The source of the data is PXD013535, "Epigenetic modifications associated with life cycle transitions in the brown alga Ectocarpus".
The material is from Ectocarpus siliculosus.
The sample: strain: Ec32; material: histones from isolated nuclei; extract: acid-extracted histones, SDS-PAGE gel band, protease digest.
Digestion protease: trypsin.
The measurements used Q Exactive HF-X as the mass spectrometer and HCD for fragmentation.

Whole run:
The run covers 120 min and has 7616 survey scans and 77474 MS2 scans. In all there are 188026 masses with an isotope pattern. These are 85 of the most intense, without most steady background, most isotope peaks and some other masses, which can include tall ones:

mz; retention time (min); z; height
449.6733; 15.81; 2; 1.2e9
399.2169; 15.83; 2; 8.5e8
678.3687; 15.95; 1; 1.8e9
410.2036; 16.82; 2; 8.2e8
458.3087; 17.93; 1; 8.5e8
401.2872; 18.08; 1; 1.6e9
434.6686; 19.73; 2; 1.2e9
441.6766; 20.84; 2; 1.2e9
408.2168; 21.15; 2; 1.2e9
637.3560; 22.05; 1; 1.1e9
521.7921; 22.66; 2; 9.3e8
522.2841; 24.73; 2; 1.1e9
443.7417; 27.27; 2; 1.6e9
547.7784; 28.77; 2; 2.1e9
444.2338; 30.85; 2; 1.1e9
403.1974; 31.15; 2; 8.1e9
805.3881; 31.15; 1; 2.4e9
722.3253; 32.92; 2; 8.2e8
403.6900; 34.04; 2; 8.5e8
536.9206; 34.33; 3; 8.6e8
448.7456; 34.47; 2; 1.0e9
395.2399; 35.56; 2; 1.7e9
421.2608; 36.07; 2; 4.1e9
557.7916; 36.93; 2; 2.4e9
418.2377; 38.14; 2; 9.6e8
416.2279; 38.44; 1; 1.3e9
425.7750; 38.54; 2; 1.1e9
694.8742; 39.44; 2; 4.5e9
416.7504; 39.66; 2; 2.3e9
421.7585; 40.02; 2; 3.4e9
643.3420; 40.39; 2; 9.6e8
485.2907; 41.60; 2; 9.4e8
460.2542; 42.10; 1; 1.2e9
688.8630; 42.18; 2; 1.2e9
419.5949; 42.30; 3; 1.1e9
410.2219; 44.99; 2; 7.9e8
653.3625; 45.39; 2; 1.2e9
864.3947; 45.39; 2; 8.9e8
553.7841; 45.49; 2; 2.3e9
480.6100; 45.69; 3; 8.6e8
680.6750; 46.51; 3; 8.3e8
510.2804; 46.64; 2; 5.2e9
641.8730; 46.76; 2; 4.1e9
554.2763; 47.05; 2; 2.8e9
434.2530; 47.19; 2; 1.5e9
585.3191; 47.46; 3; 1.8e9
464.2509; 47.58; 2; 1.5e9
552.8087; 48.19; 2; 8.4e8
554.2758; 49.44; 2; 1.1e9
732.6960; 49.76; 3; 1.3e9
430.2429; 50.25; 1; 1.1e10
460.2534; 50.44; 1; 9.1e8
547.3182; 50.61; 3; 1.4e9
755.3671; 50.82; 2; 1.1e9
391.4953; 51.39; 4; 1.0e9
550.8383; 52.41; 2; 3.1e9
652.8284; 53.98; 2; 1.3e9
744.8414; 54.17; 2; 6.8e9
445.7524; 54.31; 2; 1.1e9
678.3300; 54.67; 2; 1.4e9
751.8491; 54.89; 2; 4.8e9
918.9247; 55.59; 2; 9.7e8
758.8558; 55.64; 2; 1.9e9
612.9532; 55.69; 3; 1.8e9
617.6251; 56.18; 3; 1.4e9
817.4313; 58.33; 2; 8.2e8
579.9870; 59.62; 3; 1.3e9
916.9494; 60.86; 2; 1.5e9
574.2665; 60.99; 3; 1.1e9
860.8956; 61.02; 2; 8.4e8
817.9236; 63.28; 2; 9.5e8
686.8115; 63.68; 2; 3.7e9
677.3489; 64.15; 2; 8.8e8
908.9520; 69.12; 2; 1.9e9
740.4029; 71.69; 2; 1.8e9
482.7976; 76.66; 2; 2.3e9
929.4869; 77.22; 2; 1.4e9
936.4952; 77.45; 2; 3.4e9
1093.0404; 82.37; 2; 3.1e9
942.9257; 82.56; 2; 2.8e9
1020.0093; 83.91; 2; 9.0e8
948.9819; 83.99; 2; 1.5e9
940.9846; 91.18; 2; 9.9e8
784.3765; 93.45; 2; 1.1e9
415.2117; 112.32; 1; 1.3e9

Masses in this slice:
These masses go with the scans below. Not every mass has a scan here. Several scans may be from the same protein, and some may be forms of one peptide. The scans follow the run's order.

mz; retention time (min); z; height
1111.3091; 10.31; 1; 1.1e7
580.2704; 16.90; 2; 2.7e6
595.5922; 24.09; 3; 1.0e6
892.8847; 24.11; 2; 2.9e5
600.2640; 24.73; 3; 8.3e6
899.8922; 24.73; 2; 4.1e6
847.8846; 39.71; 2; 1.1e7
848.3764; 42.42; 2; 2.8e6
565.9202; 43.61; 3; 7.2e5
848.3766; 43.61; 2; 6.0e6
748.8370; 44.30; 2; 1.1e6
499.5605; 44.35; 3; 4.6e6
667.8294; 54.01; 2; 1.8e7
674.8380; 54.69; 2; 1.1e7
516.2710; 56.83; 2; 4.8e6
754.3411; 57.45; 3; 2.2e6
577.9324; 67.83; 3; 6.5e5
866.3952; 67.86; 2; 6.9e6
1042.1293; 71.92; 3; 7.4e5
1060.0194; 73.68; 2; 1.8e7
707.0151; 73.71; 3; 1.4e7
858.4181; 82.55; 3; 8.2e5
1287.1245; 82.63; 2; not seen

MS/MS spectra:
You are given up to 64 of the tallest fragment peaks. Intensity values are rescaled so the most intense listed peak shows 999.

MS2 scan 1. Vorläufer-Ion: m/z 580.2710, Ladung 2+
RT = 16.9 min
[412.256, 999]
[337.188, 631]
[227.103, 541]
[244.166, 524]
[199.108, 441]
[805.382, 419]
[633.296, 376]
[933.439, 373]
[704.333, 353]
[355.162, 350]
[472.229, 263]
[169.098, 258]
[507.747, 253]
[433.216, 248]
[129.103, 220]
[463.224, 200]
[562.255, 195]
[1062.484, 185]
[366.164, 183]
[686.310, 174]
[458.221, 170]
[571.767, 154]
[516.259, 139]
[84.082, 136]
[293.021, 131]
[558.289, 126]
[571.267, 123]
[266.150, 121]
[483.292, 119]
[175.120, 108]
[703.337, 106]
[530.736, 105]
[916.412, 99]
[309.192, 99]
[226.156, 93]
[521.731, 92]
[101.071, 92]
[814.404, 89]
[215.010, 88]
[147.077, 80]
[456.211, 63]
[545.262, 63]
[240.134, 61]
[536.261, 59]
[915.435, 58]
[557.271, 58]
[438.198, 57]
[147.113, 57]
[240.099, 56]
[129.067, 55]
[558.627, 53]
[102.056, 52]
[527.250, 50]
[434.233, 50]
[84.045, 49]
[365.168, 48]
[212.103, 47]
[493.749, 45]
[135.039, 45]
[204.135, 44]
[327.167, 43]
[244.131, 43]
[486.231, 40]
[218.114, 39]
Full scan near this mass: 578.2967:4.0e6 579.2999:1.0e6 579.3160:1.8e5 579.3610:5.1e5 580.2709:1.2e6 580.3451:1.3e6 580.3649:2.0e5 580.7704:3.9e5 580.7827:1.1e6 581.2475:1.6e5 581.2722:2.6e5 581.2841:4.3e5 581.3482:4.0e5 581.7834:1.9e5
Interpreted peaks: 175.12 -> y1; 433.22 -> y4; 562.26 -> y5; 633.30 -> y6; 704.33 -> y7; 805.38 -> y8; 933.44 -> y9; 1062.48 -> y10; 227.10 -> b2; 355.16 -> b3; 456.21 -> b4; 527.25 -> b5; 915.44 -> y9-H2O; 916.41 -> y9-NH3; 458.22 -> y9-H2O^2+; 438.20 -> b4-H2O; 199.11 -> a2; 327.17 -> a3; 571.27 -> p-H2O^2+; 244.13 -> int. TAA; 84.05 -> immonium E-H2O; 101.07 -> immonium Q; 102.06 -> immonium E; 571.77 -> p-H2O^2+ 13C
Putative peptide: PEQTAAEGSNR (99%)
From: EsV-1-166 (Esi_0114_0016, D8LD65)

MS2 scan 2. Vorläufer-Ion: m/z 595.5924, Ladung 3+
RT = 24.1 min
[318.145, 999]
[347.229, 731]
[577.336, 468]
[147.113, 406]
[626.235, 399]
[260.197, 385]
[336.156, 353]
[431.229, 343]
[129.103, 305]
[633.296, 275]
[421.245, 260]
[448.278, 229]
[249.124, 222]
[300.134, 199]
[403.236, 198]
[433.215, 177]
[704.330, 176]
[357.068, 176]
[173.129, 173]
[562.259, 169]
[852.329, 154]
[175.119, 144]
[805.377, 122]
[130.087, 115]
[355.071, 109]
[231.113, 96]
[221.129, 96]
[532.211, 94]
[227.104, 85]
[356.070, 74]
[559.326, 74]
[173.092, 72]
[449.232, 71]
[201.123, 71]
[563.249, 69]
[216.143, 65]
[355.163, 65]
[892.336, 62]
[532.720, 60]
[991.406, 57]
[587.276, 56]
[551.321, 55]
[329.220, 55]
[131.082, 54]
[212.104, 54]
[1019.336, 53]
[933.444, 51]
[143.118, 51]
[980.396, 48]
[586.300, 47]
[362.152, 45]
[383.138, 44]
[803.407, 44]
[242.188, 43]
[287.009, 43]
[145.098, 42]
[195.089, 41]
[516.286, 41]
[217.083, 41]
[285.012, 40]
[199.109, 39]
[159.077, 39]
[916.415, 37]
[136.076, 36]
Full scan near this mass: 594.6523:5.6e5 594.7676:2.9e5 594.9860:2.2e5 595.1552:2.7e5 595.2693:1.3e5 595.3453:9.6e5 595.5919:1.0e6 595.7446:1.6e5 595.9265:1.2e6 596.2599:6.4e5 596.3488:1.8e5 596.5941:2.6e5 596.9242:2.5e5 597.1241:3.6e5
Relative to scan 1, this peptide measures about 625.23 Da heavier. The peaks in common include scan 1's y1, y4, y5, y6, y7, y8 and y9. Shifted by that mass: scan 1's b2 to 852.33 (b8 here), b3 to 980.40 (b9 here).
Interpreted peaks: 175.12 -> y1; 433.22 -> y4; 562.26 -> y5; 633.30 -> y6; 704.33 -> y7; 805.38 -> y8; 933.44 -> y9; 195.09 -> b2; 626.24 -> b6; 362.15 -> b7^2+; 852.33 -> b8; 980.40 -> b9; 916.42 -> y9-NH3; 532.21 -> b10-H2O^2+; 355.16 -> int. PEQ
Putative peptide: HGVC[Carbamidomethyl]GDPEQTAAEGSNR (99%)
From: EsV-1-166 (Esi_0114_0016, D8LD65)

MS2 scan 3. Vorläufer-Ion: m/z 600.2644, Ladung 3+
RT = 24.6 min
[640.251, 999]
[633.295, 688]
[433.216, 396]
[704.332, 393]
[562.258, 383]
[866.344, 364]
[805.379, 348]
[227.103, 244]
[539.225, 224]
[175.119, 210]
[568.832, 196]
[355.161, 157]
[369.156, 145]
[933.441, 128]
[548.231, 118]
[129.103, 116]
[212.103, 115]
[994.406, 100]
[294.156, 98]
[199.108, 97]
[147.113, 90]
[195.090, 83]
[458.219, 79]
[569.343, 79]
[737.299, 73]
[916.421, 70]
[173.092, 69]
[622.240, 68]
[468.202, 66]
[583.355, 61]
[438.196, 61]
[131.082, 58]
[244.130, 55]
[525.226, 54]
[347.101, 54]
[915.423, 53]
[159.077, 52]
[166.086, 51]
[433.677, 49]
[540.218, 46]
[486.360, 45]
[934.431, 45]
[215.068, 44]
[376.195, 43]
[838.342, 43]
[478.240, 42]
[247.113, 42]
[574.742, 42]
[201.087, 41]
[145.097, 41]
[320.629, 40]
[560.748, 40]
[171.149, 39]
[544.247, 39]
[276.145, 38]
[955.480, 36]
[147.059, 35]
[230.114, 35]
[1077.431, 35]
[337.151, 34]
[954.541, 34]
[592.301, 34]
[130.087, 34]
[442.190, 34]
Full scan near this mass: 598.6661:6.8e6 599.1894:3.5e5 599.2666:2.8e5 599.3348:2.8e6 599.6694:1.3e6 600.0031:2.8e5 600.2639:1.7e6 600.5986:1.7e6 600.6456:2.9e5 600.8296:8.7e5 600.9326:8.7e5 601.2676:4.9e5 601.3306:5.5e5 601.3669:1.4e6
Relative to scan 2, this peptide measures about 14.02 Da heavier. The peaks in common include scan 2's b2, y1, y4, y5, y6, y7, y8 and y9. Shifted by that mass, divided by the ion's charge: that scan's b6 to 640.25, b7^2+ to 369.16, b8 to 866.34, b9 to 994.41.
Interpreted peaks: 175.12 -> y1; 376.20 -> y3; 433.22 -> y4; 562.26 -> y5; 633.30 -> y6; 704.33 -> y7; 805.38 -> y8; 933.44 -> y9; 195.09 -> b2; 294.16 -> b3; 468.20 -> b4; 525.23 -> b5; 640.25 -> b6; 320.63 -> b6^2+; 737.30 -> b7; 369.16 -> b7^2+; 866.34 -> b8; 433.68 -> b8^2+; 994.41 -> b9; 548.23 -> b10^2+; 544.25 -> y5-H2O; 915.42 -> y9-H2O; 916.42 -> y9-NH3; 458.22 -> y9-H2O^2+; 276.15 -> b3-H2O; 622.24 -> b6-H2O; 539.23 -> b10-H2O^2+; 574.74 -> b11-H2O^2+; 145.10 -> int. TA-CO; 173.09 -> int. TA; 199.11 -> int. PE-CO; 201.09 -> int. AE; 212.10 -> int. QT-H2O; 227.10 -> int. PE; 230.11 -> int. QT; 244.13 -> int. TAA; 337.15 -> int. PEQ-H2O; 347.10 -> int. C[Propionamide]GD; 355.16 -> int. PEQ
Putative peptide: HGVC[Propionamide]GDPEQTAAEGSNR (90%)
From: EsV-1-166 (Esi_0114_0016, D8LD65)

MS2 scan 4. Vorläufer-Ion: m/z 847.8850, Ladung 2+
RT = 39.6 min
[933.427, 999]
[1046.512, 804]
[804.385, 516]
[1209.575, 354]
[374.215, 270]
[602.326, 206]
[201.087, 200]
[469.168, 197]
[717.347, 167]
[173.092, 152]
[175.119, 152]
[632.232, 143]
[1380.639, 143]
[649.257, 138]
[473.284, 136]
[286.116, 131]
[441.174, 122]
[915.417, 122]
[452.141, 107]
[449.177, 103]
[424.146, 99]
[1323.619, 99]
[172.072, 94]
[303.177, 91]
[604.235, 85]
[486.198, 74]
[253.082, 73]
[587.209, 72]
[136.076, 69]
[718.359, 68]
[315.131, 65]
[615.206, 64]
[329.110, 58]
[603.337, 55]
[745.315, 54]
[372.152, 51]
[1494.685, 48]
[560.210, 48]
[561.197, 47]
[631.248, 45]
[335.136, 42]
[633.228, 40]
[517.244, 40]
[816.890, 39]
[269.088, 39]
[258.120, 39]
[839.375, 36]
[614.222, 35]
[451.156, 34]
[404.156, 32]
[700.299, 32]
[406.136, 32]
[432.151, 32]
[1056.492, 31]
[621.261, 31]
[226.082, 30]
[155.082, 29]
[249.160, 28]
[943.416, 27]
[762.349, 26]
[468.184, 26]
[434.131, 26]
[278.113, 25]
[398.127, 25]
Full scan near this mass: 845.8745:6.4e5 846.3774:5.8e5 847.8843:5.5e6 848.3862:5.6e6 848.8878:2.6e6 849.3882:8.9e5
Interpreted peaks: 175.12 -> y1; 303.18 -> y2; 374.22 -> y3; 473.28 -> y4; 602.33 -> y5; 717.35 -> y6; 804.39 -> y7; 933.43 -> y8; 1046.51 -> y9; 1209.58 -> y10; 1323.62 -> y11; 1380.64 -> y12; 1494.69 -> y13; 201.09 -> b2; 315.13 -> b3; 372.15 -> b4; 486.20 -> b5; 649.26 -> b6; 762.35 -> b7; 915.42 -> y8-H2O; 468.18 -> b5-H2O; 469.17 -> b5-NH3; 631.25 -> b6-H2O; 632.23 -> b6-NH3; 745.32 -> b7-NH3; 173.09 -> a2; 621.26 -> a6; 839.38 -> p-NH3^2+; 172.07 -> int. NG; 278.11 -> int. NY; 286.12 -> int. NGN; 335.14 -> int. GNY; 449.18 -> int. NGNY; 136.08 -> immonium Y
Putative peptide: AENGNYIESDEVAQR (99%)
From: EsV-1-166 (Esi_0114_0016, D8LD65)

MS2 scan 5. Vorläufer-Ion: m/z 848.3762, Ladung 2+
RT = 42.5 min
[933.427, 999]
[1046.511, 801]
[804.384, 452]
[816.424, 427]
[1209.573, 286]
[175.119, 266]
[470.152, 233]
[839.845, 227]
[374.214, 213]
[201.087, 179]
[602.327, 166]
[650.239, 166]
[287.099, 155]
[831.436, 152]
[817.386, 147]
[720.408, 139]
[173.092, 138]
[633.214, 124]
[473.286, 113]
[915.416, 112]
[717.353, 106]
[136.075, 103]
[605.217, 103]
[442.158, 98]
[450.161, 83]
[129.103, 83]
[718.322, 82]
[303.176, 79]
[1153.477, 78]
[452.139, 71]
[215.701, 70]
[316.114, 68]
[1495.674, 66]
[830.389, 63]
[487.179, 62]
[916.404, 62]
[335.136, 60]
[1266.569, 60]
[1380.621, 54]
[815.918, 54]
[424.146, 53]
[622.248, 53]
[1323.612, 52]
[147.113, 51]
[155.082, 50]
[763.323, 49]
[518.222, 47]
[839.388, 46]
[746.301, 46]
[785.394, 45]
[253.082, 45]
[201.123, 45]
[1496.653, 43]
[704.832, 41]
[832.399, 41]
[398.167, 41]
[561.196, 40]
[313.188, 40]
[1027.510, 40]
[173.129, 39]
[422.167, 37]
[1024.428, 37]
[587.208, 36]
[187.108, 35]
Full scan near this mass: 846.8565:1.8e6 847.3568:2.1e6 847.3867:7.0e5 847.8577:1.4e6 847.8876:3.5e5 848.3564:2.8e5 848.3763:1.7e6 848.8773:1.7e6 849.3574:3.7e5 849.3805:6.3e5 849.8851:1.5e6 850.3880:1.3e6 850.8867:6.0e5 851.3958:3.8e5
Against scan 4, this peptide measures about 0.98 Da heavier. Shared peaks include that scan's y5, y6, y7, y8, y9, y10, y11 and y12. Moved by the same mass: that scan's b3 to 316.11, b5 to 487.18, b6 to 650.24, b7 to 763.32, y13 to 1495.67.
Interpreted peaks: 175.12 -> y1; 303.18 -> y2; 374.21 -> y3; 473.29 -> y4; 602.33 -> y5; 717.35 -> y6; 804.38 -> y7; 933.43 -> y8; 1046.51 -> y9; 1209.57 -> y10; 1323.61 -> y11; 1380.62 -> y12; 1495.67 -> y13; 201.09 -> b2; 316.11 -> b3; 487.18 -> b5; 650.24 -> b6; 763.32 -> b7; 915.42 -> y8-H2O; 916.40 -> y8-NH3; 470.15 -> b5-NH3; 633.21 -> b6-NH3; 746.30 -> b7-NH3; 173.09 -> a2; 622.25 -> a6; 287.10 -> int. N[Deamidated]GN; 335.14 -> int. GNY; 450.16 -> int. N[Deamidated]GNY; 136.08 -> immonium Y
Putative peptide: AEN[Deamidated]GNYIESDEVAQR (99%)
From: EsV-1-166 (Esi_0114_0016, D8LD65)

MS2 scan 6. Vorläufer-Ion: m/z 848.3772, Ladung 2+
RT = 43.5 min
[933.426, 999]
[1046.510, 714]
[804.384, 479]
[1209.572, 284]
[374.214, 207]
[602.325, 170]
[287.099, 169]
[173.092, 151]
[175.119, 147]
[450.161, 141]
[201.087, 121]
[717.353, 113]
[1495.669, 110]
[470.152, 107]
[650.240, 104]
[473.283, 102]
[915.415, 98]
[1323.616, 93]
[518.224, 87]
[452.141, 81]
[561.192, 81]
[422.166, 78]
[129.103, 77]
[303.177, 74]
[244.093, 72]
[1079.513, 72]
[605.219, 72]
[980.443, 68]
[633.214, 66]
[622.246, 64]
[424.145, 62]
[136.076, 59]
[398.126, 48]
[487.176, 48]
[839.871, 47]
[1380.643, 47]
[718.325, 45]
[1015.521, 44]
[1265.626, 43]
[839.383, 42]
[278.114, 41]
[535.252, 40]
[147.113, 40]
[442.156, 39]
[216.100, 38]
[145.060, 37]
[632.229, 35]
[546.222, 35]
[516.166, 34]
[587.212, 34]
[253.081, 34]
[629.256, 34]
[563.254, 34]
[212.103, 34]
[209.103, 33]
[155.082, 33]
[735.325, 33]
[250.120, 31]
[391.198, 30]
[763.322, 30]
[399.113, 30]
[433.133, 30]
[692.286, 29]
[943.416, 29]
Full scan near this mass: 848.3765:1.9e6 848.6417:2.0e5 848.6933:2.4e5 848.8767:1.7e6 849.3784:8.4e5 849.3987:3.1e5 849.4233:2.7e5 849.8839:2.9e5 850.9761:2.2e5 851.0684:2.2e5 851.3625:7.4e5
Same precursor as scan 5. Recurring here: that scan's y6, y7, y8, y9, y10, y11, y12 and y13.
Interpreted peaks: 175.12 -> y1; 303.18 -> y2; 374.21 -> y3; 473.28 -> y4; 602.33 -> y5; 717.35 -> y6; 804.38 -> y7; 933.43 -> y8; 1046.51 -> y9; 1209.57 -> y10; 1323.62 -> y11; 1380.64 -> y12; 1495.67 -> y13; 201.09 -> b2; 487.18 -> b5; 650.24 -> b6; 763.32 -> b7; 915.42 -> y8-H2O; 470.15 -> b5-NH3; 632.23 -> b6-H2O; 633.21 -> b6-NH3; 173.09 -> a2; 622.25 -> a6; 735.33 -> a7; 839.87 -> p-NH3^2+; 250.12 -> int. NY-CO; 278.11 -> int. NY; 287.10 -> int. N[Deamidated]GN; 391.20 -> int. NYI; 450.16 -> int. N[Deamidated]GNY; 136.08 -> immonium Y
Putative peptide: AEN[Deamidated]GNYIESDEVAQR (99%)
From: EsV-1-166 (Esi_0114_0016, D8LD65)

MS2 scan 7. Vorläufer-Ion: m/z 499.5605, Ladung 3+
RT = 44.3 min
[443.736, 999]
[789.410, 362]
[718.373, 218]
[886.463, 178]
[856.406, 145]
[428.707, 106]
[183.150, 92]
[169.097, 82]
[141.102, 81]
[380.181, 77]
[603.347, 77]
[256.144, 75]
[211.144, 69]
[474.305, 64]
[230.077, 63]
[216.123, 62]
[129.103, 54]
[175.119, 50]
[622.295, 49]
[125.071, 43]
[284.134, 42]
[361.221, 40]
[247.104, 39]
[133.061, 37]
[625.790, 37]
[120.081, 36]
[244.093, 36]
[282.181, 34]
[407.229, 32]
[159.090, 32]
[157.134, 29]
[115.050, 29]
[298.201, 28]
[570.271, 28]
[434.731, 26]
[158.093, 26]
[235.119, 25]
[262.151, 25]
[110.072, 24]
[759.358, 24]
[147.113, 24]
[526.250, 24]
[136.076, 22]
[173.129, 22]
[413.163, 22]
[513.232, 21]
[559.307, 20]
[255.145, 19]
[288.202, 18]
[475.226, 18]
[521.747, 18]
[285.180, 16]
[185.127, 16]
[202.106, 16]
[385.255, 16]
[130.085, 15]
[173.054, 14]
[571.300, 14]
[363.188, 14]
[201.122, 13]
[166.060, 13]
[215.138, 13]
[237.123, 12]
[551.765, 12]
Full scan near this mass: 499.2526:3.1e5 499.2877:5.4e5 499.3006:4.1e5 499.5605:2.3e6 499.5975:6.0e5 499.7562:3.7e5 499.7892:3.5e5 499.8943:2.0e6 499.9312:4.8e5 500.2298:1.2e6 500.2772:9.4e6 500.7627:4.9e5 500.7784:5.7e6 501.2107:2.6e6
Interpreted peaks: 175.12 -> y1; 475.23 -> y4; 622.30 -> y5; 759.36 -> y6; 380.18 -> y6^2+; 856.41 -> y7; 428.71 -> y7^2+; 521.75 -> y8^2+; 570.27 -> y9^2+; 115.05 -> b2; 230.08 -> b3; 158.09 -> y1-NH3; 513.23 -> y8-NH3^2+; 625.79 -> y10-NH3^2+; 110.07 -> immonium H; 120.08 -> immonium F; 159.09 -> immonium W
Putative peptide: GGDQPWPHFNGER (99%)
From: EsV-1-166 (Esi_0114_0016, D8LD65)

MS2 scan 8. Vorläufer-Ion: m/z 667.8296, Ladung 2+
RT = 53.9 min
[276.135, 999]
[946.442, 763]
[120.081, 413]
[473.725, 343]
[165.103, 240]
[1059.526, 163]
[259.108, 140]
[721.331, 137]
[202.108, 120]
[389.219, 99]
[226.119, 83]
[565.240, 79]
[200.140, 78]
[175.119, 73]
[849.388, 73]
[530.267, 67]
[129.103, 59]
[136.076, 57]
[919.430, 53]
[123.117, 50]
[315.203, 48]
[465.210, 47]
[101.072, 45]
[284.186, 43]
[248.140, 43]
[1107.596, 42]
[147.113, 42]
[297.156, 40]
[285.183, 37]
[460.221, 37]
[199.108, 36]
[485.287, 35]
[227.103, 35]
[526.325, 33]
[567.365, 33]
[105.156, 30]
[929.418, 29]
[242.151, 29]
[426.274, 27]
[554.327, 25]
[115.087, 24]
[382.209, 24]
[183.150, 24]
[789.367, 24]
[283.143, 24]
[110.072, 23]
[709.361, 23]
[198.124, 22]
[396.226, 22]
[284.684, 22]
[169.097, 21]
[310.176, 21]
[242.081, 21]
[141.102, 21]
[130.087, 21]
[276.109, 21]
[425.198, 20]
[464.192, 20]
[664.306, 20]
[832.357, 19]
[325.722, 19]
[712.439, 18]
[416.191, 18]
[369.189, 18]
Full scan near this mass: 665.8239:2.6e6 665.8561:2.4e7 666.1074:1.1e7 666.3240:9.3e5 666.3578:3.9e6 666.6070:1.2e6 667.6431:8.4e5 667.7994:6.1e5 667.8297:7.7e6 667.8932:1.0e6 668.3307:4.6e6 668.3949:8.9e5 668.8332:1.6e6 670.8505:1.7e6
Interpreted peaks: 175.12 -> y1; 464.19 -> y3; 565.24 -> y4; 664.31 -> y5; 721.33 -> y6; 849.39 -> y7; 425.20 -> y7^2+; 946.44 -> y8; 473.73 -> y8^2+; 1059.53 -> y9; 530.27 -> y9^2+; 276.14 -> b2; 389.22 -> b3; 832.36 -> y7-NH3; 416.19 -> y7-H2O^2+; 929.42 -> y8-NH3; 465.21 -> y8-NH3^2+; 259.11 -> b2-NH3; 248.14 -> a2; 198.12 -> int. PQ-CO; 226.12 -> int. PQ; 242.15 -> int. QL; 283.14 -> int. PQG; 382.21 -> int. PQGV; 396.23 -> int. LPQG; 101.07 -> immonium Q; 120.08 -> immonium F
Putative peptide: FQLPQGVTC[Carbamidomethyl]ER (99%)
From: EsV-1-166 (Esi_0114_0016, D8LD65)

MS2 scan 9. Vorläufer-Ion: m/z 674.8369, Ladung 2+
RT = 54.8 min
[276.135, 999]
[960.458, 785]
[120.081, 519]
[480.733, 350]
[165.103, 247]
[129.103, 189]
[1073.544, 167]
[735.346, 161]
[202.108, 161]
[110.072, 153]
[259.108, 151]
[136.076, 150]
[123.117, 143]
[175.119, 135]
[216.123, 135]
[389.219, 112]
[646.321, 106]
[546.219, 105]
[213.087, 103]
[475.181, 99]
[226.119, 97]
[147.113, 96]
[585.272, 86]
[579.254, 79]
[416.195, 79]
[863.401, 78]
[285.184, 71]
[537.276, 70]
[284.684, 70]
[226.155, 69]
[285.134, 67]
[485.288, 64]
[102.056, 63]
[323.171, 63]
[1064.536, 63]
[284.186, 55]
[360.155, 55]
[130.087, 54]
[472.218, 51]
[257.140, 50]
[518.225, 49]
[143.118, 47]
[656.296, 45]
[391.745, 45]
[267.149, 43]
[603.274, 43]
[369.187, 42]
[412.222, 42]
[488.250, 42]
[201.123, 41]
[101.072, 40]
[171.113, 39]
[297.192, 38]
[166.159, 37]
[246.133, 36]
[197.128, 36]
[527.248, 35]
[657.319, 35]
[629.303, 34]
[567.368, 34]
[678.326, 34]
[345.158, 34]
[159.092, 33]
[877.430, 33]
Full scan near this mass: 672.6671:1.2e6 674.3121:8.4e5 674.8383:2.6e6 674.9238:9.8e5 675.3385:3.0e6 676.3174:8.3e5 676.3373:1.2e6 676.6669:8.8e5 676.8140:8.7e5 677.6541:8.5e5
Compared with scan 8, the neutral mass is about 14.01 Da heavier. The peaks in common include that scan's b2, b3 and y1. Shifted by that mass: scan 8's y4 to 579.25, y5 to 678.33, y6 to 735.35, y7 to 863.40, y8 to 960.46.
Interpreted peaks: 175.12 -> y1; 579.25 -> y4; 678.33 -> y5; 735.35 -> y6; 863.40 -> y7; 960.46 -> y8; 480.73 -> y8^2+; 1073.54 -> y9; 537.28 -> y9^2+; 276.14 -> b2; 389.22 -> b3; 472.22 -> y8-NH3^2+; 259.11 -> b2-NH3; 201.12 -> int. VT; 226.12 -> int. PQ; 101.07 -> immonium Q; 120.08 -> immonium F
Putative peptide: FQLPQGVTC[Carbamidomethyl]E[Methyl]R (90%)
From: EsV-1-166 (Esi_0114_0016, D8LD65)

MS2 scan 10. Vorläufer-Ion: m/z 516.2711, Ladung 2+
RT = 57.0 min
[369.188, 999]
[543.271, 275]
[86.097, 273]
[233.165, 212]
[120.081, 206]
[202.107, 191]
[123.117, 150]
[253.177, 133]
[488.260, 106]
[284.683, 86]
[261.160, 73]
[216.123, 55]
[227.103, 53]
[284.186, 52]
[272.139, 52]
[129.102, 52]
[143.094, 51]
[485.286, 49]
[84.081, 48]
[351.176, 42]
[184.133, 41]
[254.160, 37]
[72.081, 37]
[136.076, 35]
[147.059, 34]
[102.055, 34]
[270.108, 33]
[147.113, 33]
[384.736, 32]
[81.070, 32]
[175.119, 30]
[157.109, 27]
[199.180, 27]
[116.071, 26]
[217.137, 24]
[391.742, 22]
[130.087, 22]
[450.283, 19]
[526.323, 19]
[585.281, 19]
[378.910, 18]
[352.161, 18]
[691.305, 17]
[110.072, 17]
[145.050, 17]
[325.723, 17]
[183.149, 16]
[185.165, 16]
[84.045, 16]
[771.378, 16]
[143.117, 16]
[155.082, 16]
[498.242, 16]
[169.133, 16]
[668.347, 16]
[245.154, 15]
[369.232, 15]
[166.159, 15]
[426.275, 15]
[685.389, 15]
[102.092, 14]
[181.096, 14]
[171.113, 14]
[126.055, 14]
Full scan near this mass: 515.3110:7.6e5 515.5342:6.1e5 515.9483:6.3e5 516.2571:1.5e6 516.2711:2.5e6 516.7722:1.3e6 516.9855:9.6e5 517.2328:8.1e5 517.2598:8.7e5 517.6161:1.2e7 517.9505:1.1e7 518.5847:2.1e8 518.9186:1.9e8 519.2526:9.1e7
Interpreted peaks: none
Putative peptide: no confident match

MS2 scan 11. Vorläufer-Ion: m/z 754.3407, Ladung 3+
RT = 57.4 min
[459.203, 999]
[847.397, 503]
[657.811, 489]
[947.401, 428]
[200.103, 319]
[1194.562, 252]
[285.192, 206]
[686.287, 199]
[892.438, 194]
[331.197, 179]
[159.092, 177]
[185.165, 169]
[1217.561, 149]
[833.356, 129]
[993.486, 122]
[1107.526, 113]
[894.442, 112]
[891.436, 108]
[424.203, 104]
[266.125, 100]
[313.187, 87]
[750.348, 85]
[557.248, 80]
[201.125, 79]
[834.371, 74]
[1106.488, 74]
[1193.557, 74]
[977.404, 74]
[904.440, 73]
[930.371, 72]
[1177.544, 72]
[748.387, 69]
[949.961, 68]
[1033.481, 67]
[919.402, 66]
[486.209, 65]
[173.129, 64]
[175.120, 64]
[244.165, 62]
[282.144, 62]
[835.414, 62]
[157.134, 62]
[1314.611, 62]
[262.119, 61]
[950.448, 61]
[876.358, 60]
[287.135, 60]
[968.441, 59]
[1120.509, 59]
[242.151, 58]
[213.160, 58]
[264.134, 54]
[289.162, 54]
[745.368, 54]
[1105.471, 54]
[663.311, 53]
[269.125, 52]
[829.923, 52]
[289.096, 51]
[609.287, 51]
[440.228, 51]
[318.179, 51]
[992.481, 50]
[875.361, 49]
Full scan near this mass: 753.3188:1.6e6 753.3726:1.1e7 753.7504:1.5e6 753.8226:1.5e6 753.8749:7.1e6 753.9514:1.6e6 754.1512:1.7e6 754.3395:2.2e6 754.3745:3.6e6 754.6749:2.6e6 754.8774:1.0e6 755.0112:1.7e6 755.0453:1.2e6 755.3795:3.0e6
Interpreted peaks: 331.20 -> y3; 663.31 -> y6; 750.35 -> y7; 847.40 -> y8; 424.20 -> y8^2+; 1033.48 -> y9; 1120.51 -> y10; 1217.56 -> y11; 609.29 -> y11^2+; 1314.61 -> y12; 657.81 -> y12^2+; 266.13 -> b2; 486.21 -> b4; 557.25 -> b5; 686.29 -> b6; 833.36 -> b7; 947.40 -> b8; 313.19 -> y3-H2O; 930.37 -> b8-NH3; 834.37 -> b15-H2O^2+; 919.40 -> a8; 262.12 -> int. FN; 264.13 -> int. PPS-H2O; 282.14 -> int. PPS; 159.09 -> immonium W
Putative peptide: HQGYAEFNPPSWPSSC[Propionamide]APSK (70%)
From: EsV-1-166 (Esi_0114_0016, D8LD65), if the peptide is right

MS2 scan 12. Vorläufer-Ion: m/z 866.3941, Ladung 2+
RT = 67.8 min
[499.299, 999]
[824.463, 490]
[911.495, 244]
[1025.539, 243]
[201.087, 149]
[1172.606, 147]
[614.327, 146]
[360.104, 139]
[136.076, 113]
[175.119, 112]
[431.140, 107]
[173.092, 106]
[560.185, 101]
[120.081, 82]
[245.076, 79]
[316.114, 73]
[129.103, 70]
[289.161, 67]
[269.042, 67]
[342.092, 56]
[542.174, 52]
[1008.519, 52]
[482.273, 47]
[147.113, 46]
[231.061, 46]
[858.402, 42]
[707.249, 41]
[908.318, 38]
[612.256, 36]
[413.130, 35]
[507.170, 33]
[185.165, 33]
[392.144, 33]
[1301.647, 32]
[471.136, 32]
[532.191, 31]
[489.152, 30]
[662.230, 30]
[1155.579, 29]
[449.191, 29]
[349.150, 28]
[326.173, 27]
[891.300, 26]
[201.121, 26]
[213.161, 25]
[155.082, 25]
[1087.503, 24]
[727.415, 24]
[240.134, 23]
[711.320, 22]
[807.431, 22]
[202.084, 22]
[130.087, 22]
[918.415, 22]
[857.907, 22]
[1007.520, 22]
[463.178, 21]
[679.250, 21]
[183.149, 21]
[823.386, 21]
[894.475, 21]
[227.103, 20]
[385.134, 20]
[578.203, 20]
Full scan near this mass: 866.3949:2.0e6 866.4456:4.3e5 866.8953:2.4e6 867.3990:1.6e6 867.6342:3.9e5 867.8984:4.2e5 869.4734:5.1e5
Interpreted peaks: 175.12 -> y1; 289.16 -> y2; 499.30 -> y4; 614.33 -> y5; 727.42 -> y6; 824.46 -> y7; 911.50 -> y8; 1025.54 -> y9; 1172.61 -> y10; 1301.65 -> y11; 201.09 -> b2; 316.11 -> b3; 431.14 -> b4; 560.19 -> b5; 707.25 -> b6; 908.32 -> b8; 482.27 -> y4-NH3; 807.43 -> y7-NH3; 894.48 -> y8-NH3; 1007.52 -> y9-H2O; 1008.52 -> y9-NH3; 1155.58 -> y10-NH3; 413.13 -> b4-H2O; 542.17 -> b5-H2O; 891.30 -> b8-NH3; 173.09 -> a2; 532.19 -> a5; 202.08 -> int. NS; 231.06 -> int. DD; 245.08 -> int. ED; 326.17 -> int. PID; 342.09 -> int. EDD-H2O; 349.15 -> int. FNS; 360.10 -> int. EDD; 392.14 -> int. DEF; 507.17 -> int. DDEF; 120.08 -> immonium F
Putative peptide: AEDDEFNSPIDPLNR (99%)
From: EsV-1-166 (Esi_0114_0016, D8LD65)

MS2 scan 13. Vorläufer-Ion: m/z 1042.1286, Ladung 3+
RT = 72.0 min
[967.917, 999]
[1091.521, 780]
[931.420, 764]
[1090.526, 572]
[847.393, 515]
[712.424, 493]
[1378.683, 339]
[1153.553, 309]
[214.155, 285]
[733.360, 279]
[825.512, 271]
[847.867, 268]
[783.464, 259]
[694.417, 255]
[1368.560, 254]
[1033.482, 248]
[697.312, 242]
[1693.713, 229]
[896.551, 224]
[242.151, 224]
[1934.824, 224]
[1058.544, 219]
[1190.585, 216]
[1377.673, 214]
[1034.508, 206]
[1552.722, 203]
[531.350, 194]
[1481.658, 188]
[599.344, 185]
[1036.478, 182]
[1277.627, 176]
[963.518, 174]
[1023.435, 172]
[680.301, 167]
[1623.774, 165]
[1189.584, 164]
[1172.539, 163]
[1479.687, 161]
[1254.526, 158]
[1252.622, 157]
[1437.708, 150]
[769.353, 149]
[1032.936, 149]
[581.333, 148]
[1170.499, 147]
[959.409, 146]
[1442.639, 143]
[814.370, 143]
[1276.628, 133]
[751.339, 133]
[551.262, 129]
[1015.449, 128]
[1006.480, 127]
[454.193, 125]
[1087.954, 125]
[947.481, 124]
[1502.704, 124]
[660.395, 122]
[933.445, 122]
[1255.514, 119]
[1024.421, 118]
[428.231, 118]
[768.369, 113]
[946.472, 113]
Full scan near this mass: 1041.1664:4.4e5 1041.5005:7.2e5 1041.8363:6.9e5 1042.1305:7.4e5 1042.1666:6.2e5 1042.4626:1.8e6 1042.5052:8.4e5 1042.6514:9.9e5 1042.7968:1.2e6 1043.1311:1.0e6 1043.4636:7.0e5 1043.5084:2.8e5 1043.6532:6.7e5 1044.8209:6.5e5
Interpreted peaks: 697.31 -> y5; 931.42 -> y7; 1254.53 -> y9; 1368.56 -> y10; 1481.66 -> y11; 1693.71 -> y13; 1934.82 -> y16; 967.92 -> y16^2+; 242.15 -> b2; 428.23 -> b3; 933.45 -> b8; 959.41 -> y16-NH3^2+; 1023.44 -> y17-H2O^2+; 1087.95 -> y18-NH3^2+; 768.37 -> b7-H2O; 769.35 -> b7-NH3; 1172.54 -> b10-H2O; 214.16 -> a2; 454.19 -> int. PGSPD
Putative peptide: QLWGTEAFQEPGSPDINYC[Carbamidomethyl]PHC[Carbamidomethyl]FQSR (90%)
From: EsV-1-166 (Esi_0114_0016, D8LD65)

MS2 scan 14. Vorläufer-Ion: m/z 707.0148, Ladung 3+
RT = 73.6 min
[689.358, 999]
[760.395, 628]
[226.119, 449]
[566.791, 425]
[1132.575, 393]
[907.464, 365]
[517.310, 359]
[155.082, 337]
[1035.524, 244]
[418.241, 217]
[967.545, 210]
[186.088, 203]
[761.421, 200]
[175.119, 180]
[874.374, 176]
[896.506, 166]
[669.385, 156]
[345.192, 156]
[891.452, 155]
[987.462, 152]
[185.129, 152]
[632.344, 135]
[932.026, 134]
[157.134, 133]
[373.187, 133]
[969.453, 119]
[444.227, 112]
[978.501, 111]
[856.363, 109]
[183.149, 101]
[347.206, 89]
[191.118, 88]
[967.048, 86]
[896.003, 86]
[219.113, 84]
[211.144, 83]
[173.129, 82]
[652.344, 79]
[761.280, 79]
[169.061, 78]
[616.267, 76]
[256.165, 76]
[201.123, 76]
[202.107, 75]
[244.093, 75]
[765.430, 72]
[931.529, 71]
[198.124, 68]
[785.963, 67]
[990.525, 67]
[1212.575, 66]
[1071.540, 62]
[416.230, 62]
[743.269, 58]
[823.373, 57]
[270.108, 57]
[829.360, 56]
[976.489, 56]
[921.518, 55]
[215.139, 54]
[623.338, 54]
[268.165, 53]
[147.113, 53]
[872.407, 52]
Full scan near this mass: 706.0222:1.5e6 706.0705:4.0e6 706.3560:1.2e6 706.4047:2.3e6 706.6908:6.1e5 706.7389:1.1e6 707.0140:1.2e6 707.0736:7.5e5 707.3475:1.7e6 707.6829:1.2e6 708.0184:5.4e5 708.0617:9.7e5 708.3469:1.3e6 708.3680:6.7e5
Interpreted peaks: 175.12 -> y1; 347.21 -> y3; 418.24 -> y4; 517.31 -> y5; 689.36 -> y7; 760.40 -> y8; 907.46 -> y9; 978.50 -> y10; 1035.52 -> y11; 1132.58 -> y12; 566.79 -> y12^2+; 623.34 -> y13^2+; 874.37 -> b8; 987.46 -> b9; 1212.58 -> b12; 270.11 -> b3-H2O; 856.36 -> b8-H2O; 969.45 -> b9-H2O; 155.08 -> int. PG; 183.15 -> int. LP-CO; 191.12 -> int. AF-CO; 211.14 -> int. LP; 219.11 -> int. AF; 226.12 -> int. PGA; 244.09 -> int. DQ; 268.17 -> int. LPG; 373.19 -> int. PGAF; 444.23 -> int. PGAFA
Putative peptide: ASETDQELLPGAFAGDVATAR (99%)
From: EsV-1-166 (Esi_0114_0016, D8LD65)

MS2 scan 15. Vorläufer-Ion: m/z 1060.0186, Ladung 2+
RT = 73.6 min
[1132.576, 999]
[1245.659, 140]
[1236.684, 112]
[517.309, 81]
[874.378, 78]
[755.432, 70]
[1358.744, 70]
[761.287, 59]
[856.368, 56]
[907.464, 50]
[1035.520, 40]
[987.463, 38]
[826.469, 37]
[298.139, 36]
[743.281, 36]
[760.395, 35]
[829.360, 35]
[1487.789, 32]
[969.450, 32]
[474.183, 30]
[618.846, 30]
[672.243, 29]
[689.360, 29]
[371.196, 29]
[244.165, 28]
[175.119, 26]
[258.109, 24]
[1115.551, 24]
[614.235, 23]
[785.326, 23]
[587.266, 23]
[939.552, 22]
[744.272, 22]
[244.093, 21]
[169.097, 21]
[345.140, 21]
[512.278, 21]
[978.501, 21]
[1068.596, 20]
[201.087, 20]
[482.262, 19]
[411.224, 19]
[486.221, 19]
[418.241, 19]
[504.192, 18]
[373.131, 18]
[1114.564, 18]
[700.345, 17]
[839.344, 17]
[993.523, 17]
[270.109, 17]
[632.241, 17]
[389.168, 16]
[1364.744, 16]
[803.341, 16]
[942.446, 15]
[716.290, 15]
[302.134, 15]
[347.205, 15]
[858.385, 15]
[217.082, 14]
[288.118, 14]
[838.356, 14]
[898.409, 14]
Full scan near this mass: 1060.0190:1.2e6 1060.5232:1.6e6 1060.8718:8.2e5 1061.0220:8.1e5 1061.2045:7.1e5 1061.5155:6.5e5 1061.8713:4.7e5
The same neutral mass as scan 14, at another charge and at about the same time. The peaks in common include that scan's y4, y5, y7, y8, y9, y10, y11 and y12.
Interpreted peaks: 175.12 -> y1; 347.21 -> y3; 418.24 -> y4; 517.31 -> y5; 689.36 -> y7; 760.40 -> y8; 907.46 -> y9; 978.50 -> y10; 1035.52 -> y11; 1132.58 -> y12; 1245.66 -> y13; 1358.74 -> y14; 1487.79 -> y15; 288.12 -> b3; 389.17 -> b4; 504.19 -> b5; 874.38 -> b8; 987.46 -> b9; 1114.56 -> y12-H2O; 1115.55 -> y12-NH3; 270.11 -> b3-H2O; 743.28 -> b7-H2O; 744.27 -> b7-NH3; 856.37 -> b8-H2O; 969.45 -> b9-H2O; 217.08 -> int. SE; 244.09 -> int. DQ; 258.11 -> int. QE; 345.14 -> int. TDQ; 474.18 -> int. ETDQ; 486.22 -> int. DQEL
Putative peptide: ASETDQELLPGAFAGDVATAR (99%)
From: EsV-1-166 (Esi_0114_0016, D8LD65)

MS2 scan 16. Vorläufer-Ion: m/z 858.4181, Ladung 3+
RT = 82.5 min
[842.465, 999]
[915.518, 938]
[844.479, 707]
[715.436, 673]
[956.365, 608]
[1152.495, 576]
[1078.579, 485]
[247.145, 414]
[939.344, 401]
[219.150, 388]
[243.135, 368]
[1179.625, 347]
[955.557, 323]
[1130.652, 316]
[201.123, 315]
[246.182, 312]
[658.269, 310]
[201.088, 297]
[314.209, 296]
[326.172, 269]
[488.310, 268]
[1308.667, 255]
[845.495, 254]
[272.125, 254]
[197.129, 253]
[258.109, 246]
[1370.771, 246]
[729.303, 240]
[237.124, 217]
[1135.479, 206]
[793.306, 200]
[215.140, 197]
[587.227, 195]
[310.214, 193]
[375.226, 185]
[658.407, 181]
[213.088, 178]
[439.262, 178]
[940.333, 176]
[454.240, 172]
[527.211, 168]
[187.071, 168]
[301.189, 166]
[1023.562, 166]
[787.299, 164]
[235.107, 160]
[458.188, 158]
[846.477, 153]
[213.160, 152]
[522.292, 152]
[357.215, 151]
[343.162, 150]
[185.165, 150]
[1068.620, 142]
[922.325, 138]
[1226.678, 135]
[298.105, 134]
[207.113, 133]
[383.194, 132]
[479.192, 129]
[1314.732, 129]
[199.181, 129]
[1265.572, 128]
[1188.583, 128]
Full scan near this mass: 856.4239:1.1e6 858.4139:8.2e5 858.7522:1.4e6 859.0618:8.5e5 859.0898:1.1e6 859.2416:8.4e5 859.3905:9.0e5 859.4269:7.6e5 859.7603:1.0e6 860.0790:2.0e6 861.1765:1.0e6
Interpreted peaks: 246.18 -> y2; 375.23 -> y3; 488.31 -> y4; 658.41 -> y6; 715.44 -> y7; 844.48 -> y8; 915.52 -> y9; 1078.58 -> y10; 1179.63 -> y11; 1308.67 -> y12; 793.31 -> b7; 956.37 -> b8; 1152.50 -> b10; 1265.57 -> b11; 357.22 -> y3-H2O; 939.34 -> b8-NH3; 1135.48 -> b10-NH3; 258.11 -> int. AEG; 310.21 -> int. PVL; 479.19 -> int. NSNY
Putative peptide: YGQENSNYPVLETYAEGGILEVK (99%)
From: EsV-1-166 (Esi_0114_0016, D8LD65)

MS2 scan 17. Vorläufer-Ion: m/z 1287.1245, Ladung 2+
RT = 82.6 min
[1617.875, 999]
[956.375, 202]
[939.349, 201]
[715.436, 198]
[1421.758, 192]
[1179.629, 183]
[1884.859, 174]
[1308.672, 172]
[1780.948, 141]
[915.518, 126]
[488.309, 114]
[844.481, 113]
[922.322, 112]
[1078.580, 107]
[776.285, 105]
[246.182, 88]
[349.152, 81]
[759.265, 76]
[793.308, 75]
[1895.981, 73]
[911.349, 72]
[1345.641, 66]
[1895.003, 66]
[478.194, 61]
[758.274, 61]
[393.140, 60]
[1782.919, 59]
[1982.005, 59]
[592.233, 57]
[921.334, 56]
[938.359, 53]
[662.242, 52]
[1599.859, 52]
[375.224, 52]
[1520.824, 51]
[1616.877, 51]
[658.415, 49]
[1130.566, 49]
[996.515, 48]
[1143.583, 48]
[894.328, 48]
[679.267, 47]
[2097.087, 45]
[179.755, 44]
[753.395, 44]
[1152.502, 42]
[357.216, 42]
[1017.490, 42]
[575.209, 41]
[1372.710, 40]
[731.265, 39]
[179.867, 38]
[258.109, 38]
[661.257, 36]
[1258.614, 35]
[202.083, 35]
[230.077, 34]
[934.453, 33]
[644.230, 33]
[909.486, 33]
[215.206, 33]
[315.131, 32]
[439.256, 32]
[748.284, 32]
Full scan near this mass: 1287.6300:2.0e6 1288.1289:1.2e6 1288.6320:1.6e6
Same neutral mass as scan 16, at another charge and at about the same time. The peaks in common include scan 16's y4, y6, y7, y8, y9, y10, y11 and y12.
Interpreted peaks: 246.18 -> y2; 375.22 -> y3; 488.31 -> y4; 658.42 -> y6; 715.44 -> y7; 844.48 -> y8; 915.52 -> y9; 1078.58 -> y10; 1179.63 -> y11; 1308.67 -> y12; 1421.76 -> y13; 1520.82 -> y14; 1617.88 -> y15; 1780.95 -> y16; 1982.01 -> y18; 349.15 -> b3; 478.19 -> b4; 592.23 -> b5; 679.27 -> b6; 793.31 -> b7; 956.38 -> b8; 1152.50 -> b10; 357.22 -> y3-H2O; 1599.86 -> y15-H2O; 575.21 -> b5-NH3; 661.26 -> b6-H2O; 662.24 -> b6-NH3; 776.29 -> b7-NH3; 938.36 -> b8-H2O; 939.35 -> b8-NH3; 202.08 -> int. NS; 258.11 -> int. QE; 315.13 -> int. GQE; 439.26 -> int. PVLE
Putative peptide: YGQENSNYPVLETYAEGGILEVK (99%)
From: EsV-1-166 (Esi_0114_0016, D8LD65)

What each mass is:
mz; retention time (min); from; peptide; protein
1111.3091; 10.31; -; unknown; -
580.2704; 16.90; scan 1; PEQTAAEGSNR; EsV-1-166 (D8LD65)
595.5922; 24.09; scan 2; HGVC[Carbamidomethyl]GDPEQTAAEGSNR; EsV-1-166 (D8LD65)
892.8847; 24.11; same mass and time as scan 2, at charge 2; HGVC[Carbamidomethyl]GDPEQTAAEGSNR; EsV-1-166 (D8LD65)
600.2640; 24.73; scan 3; HGVC[Propionamide]GDPEQTAAEGSNR; EsV-1-166 (D8LD65)
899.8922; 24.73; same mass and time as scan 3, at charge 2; HGVC[Propionamide]GDPEQTAAEGSNR; EsV-1-166 (D8LD65)
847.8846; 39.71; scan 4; AENGNYIESDEVAQR; EsV-1-166 (D8LD65)
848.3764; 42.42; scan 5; AEN[Deamidated]GNYIESDEVAQR; EsV-1-166 (D8LD65)
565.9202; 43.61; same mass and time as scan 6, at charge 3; AEN[Deamidated]GNYIESDEVAQR; EsV-1-166 (D8LD65)
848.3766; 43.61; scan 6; AEN[Deamidated]GNYIESDEVAQR; EsV-1-166 (D8LD65)
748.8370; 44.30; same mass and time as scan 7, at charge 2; GGDQPWPHFNGER; EsV-1-166 (D8LD65)
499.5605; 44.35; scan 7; GGDQPWPHFNGER; EsV-1-166 (D8LD65)
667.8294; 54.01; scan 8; FQLPQGVTC[Carbamidomethyl]ER; EsV-1-166 (D8LD65)
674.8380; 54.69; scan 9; FQLPQGVTC[Carbamidomethyl]E[Methyl]R; EsV-1-166 (D8LD65)
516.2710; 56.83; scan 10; unknown; -
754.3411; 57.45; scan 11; HQGYAEFNPPSWPSSC[Propionamide]APSK (uncertain); EsV-1-166 (D8LD65), if the peptide is right
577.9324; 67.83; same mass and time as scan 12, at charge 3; AEDDEFNSPIDPLNR; EsV-1-166 (D8LD65)
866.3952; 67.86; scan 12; AEDDEFNSPIDPLNR; EsV-1-166 (D8LD65)
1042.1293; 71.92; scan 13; QLWGTEAFQEPGSPDINYC[Carbamidomethyl]PHC[Carbamidomethyl]FQSR; EsV-1-166 (D8LD65)
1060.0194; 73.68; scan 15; ASETDQELLPGAFAGDVATAR; EsV-1-166 (D8LD65)
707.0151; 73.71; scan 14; ASETDQELLPGAFAGDVATAR; EsV-1-166 (D8LD65)
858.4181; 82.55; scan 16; YGQENSNYPVLETYAEGGILEVK; EsV-1-166 (D8LD65)
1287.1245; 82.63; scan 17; YGQENSNYPVLETYAEGGILEVK; EsV-1-166 (D8LD65)

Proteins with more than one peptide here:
- Scans 1, 2, 3, 4, 5, 6, 7, 8, 9, 12, 13, 14, 15, 16 and 17: 9 peptides of EsV-1-166 (Esi_0114_0016, D8LD65). These scans cover residues 36-61, 70-137, 179-193 and 204-235 of its 453 residues. Scan 11 may belong here too.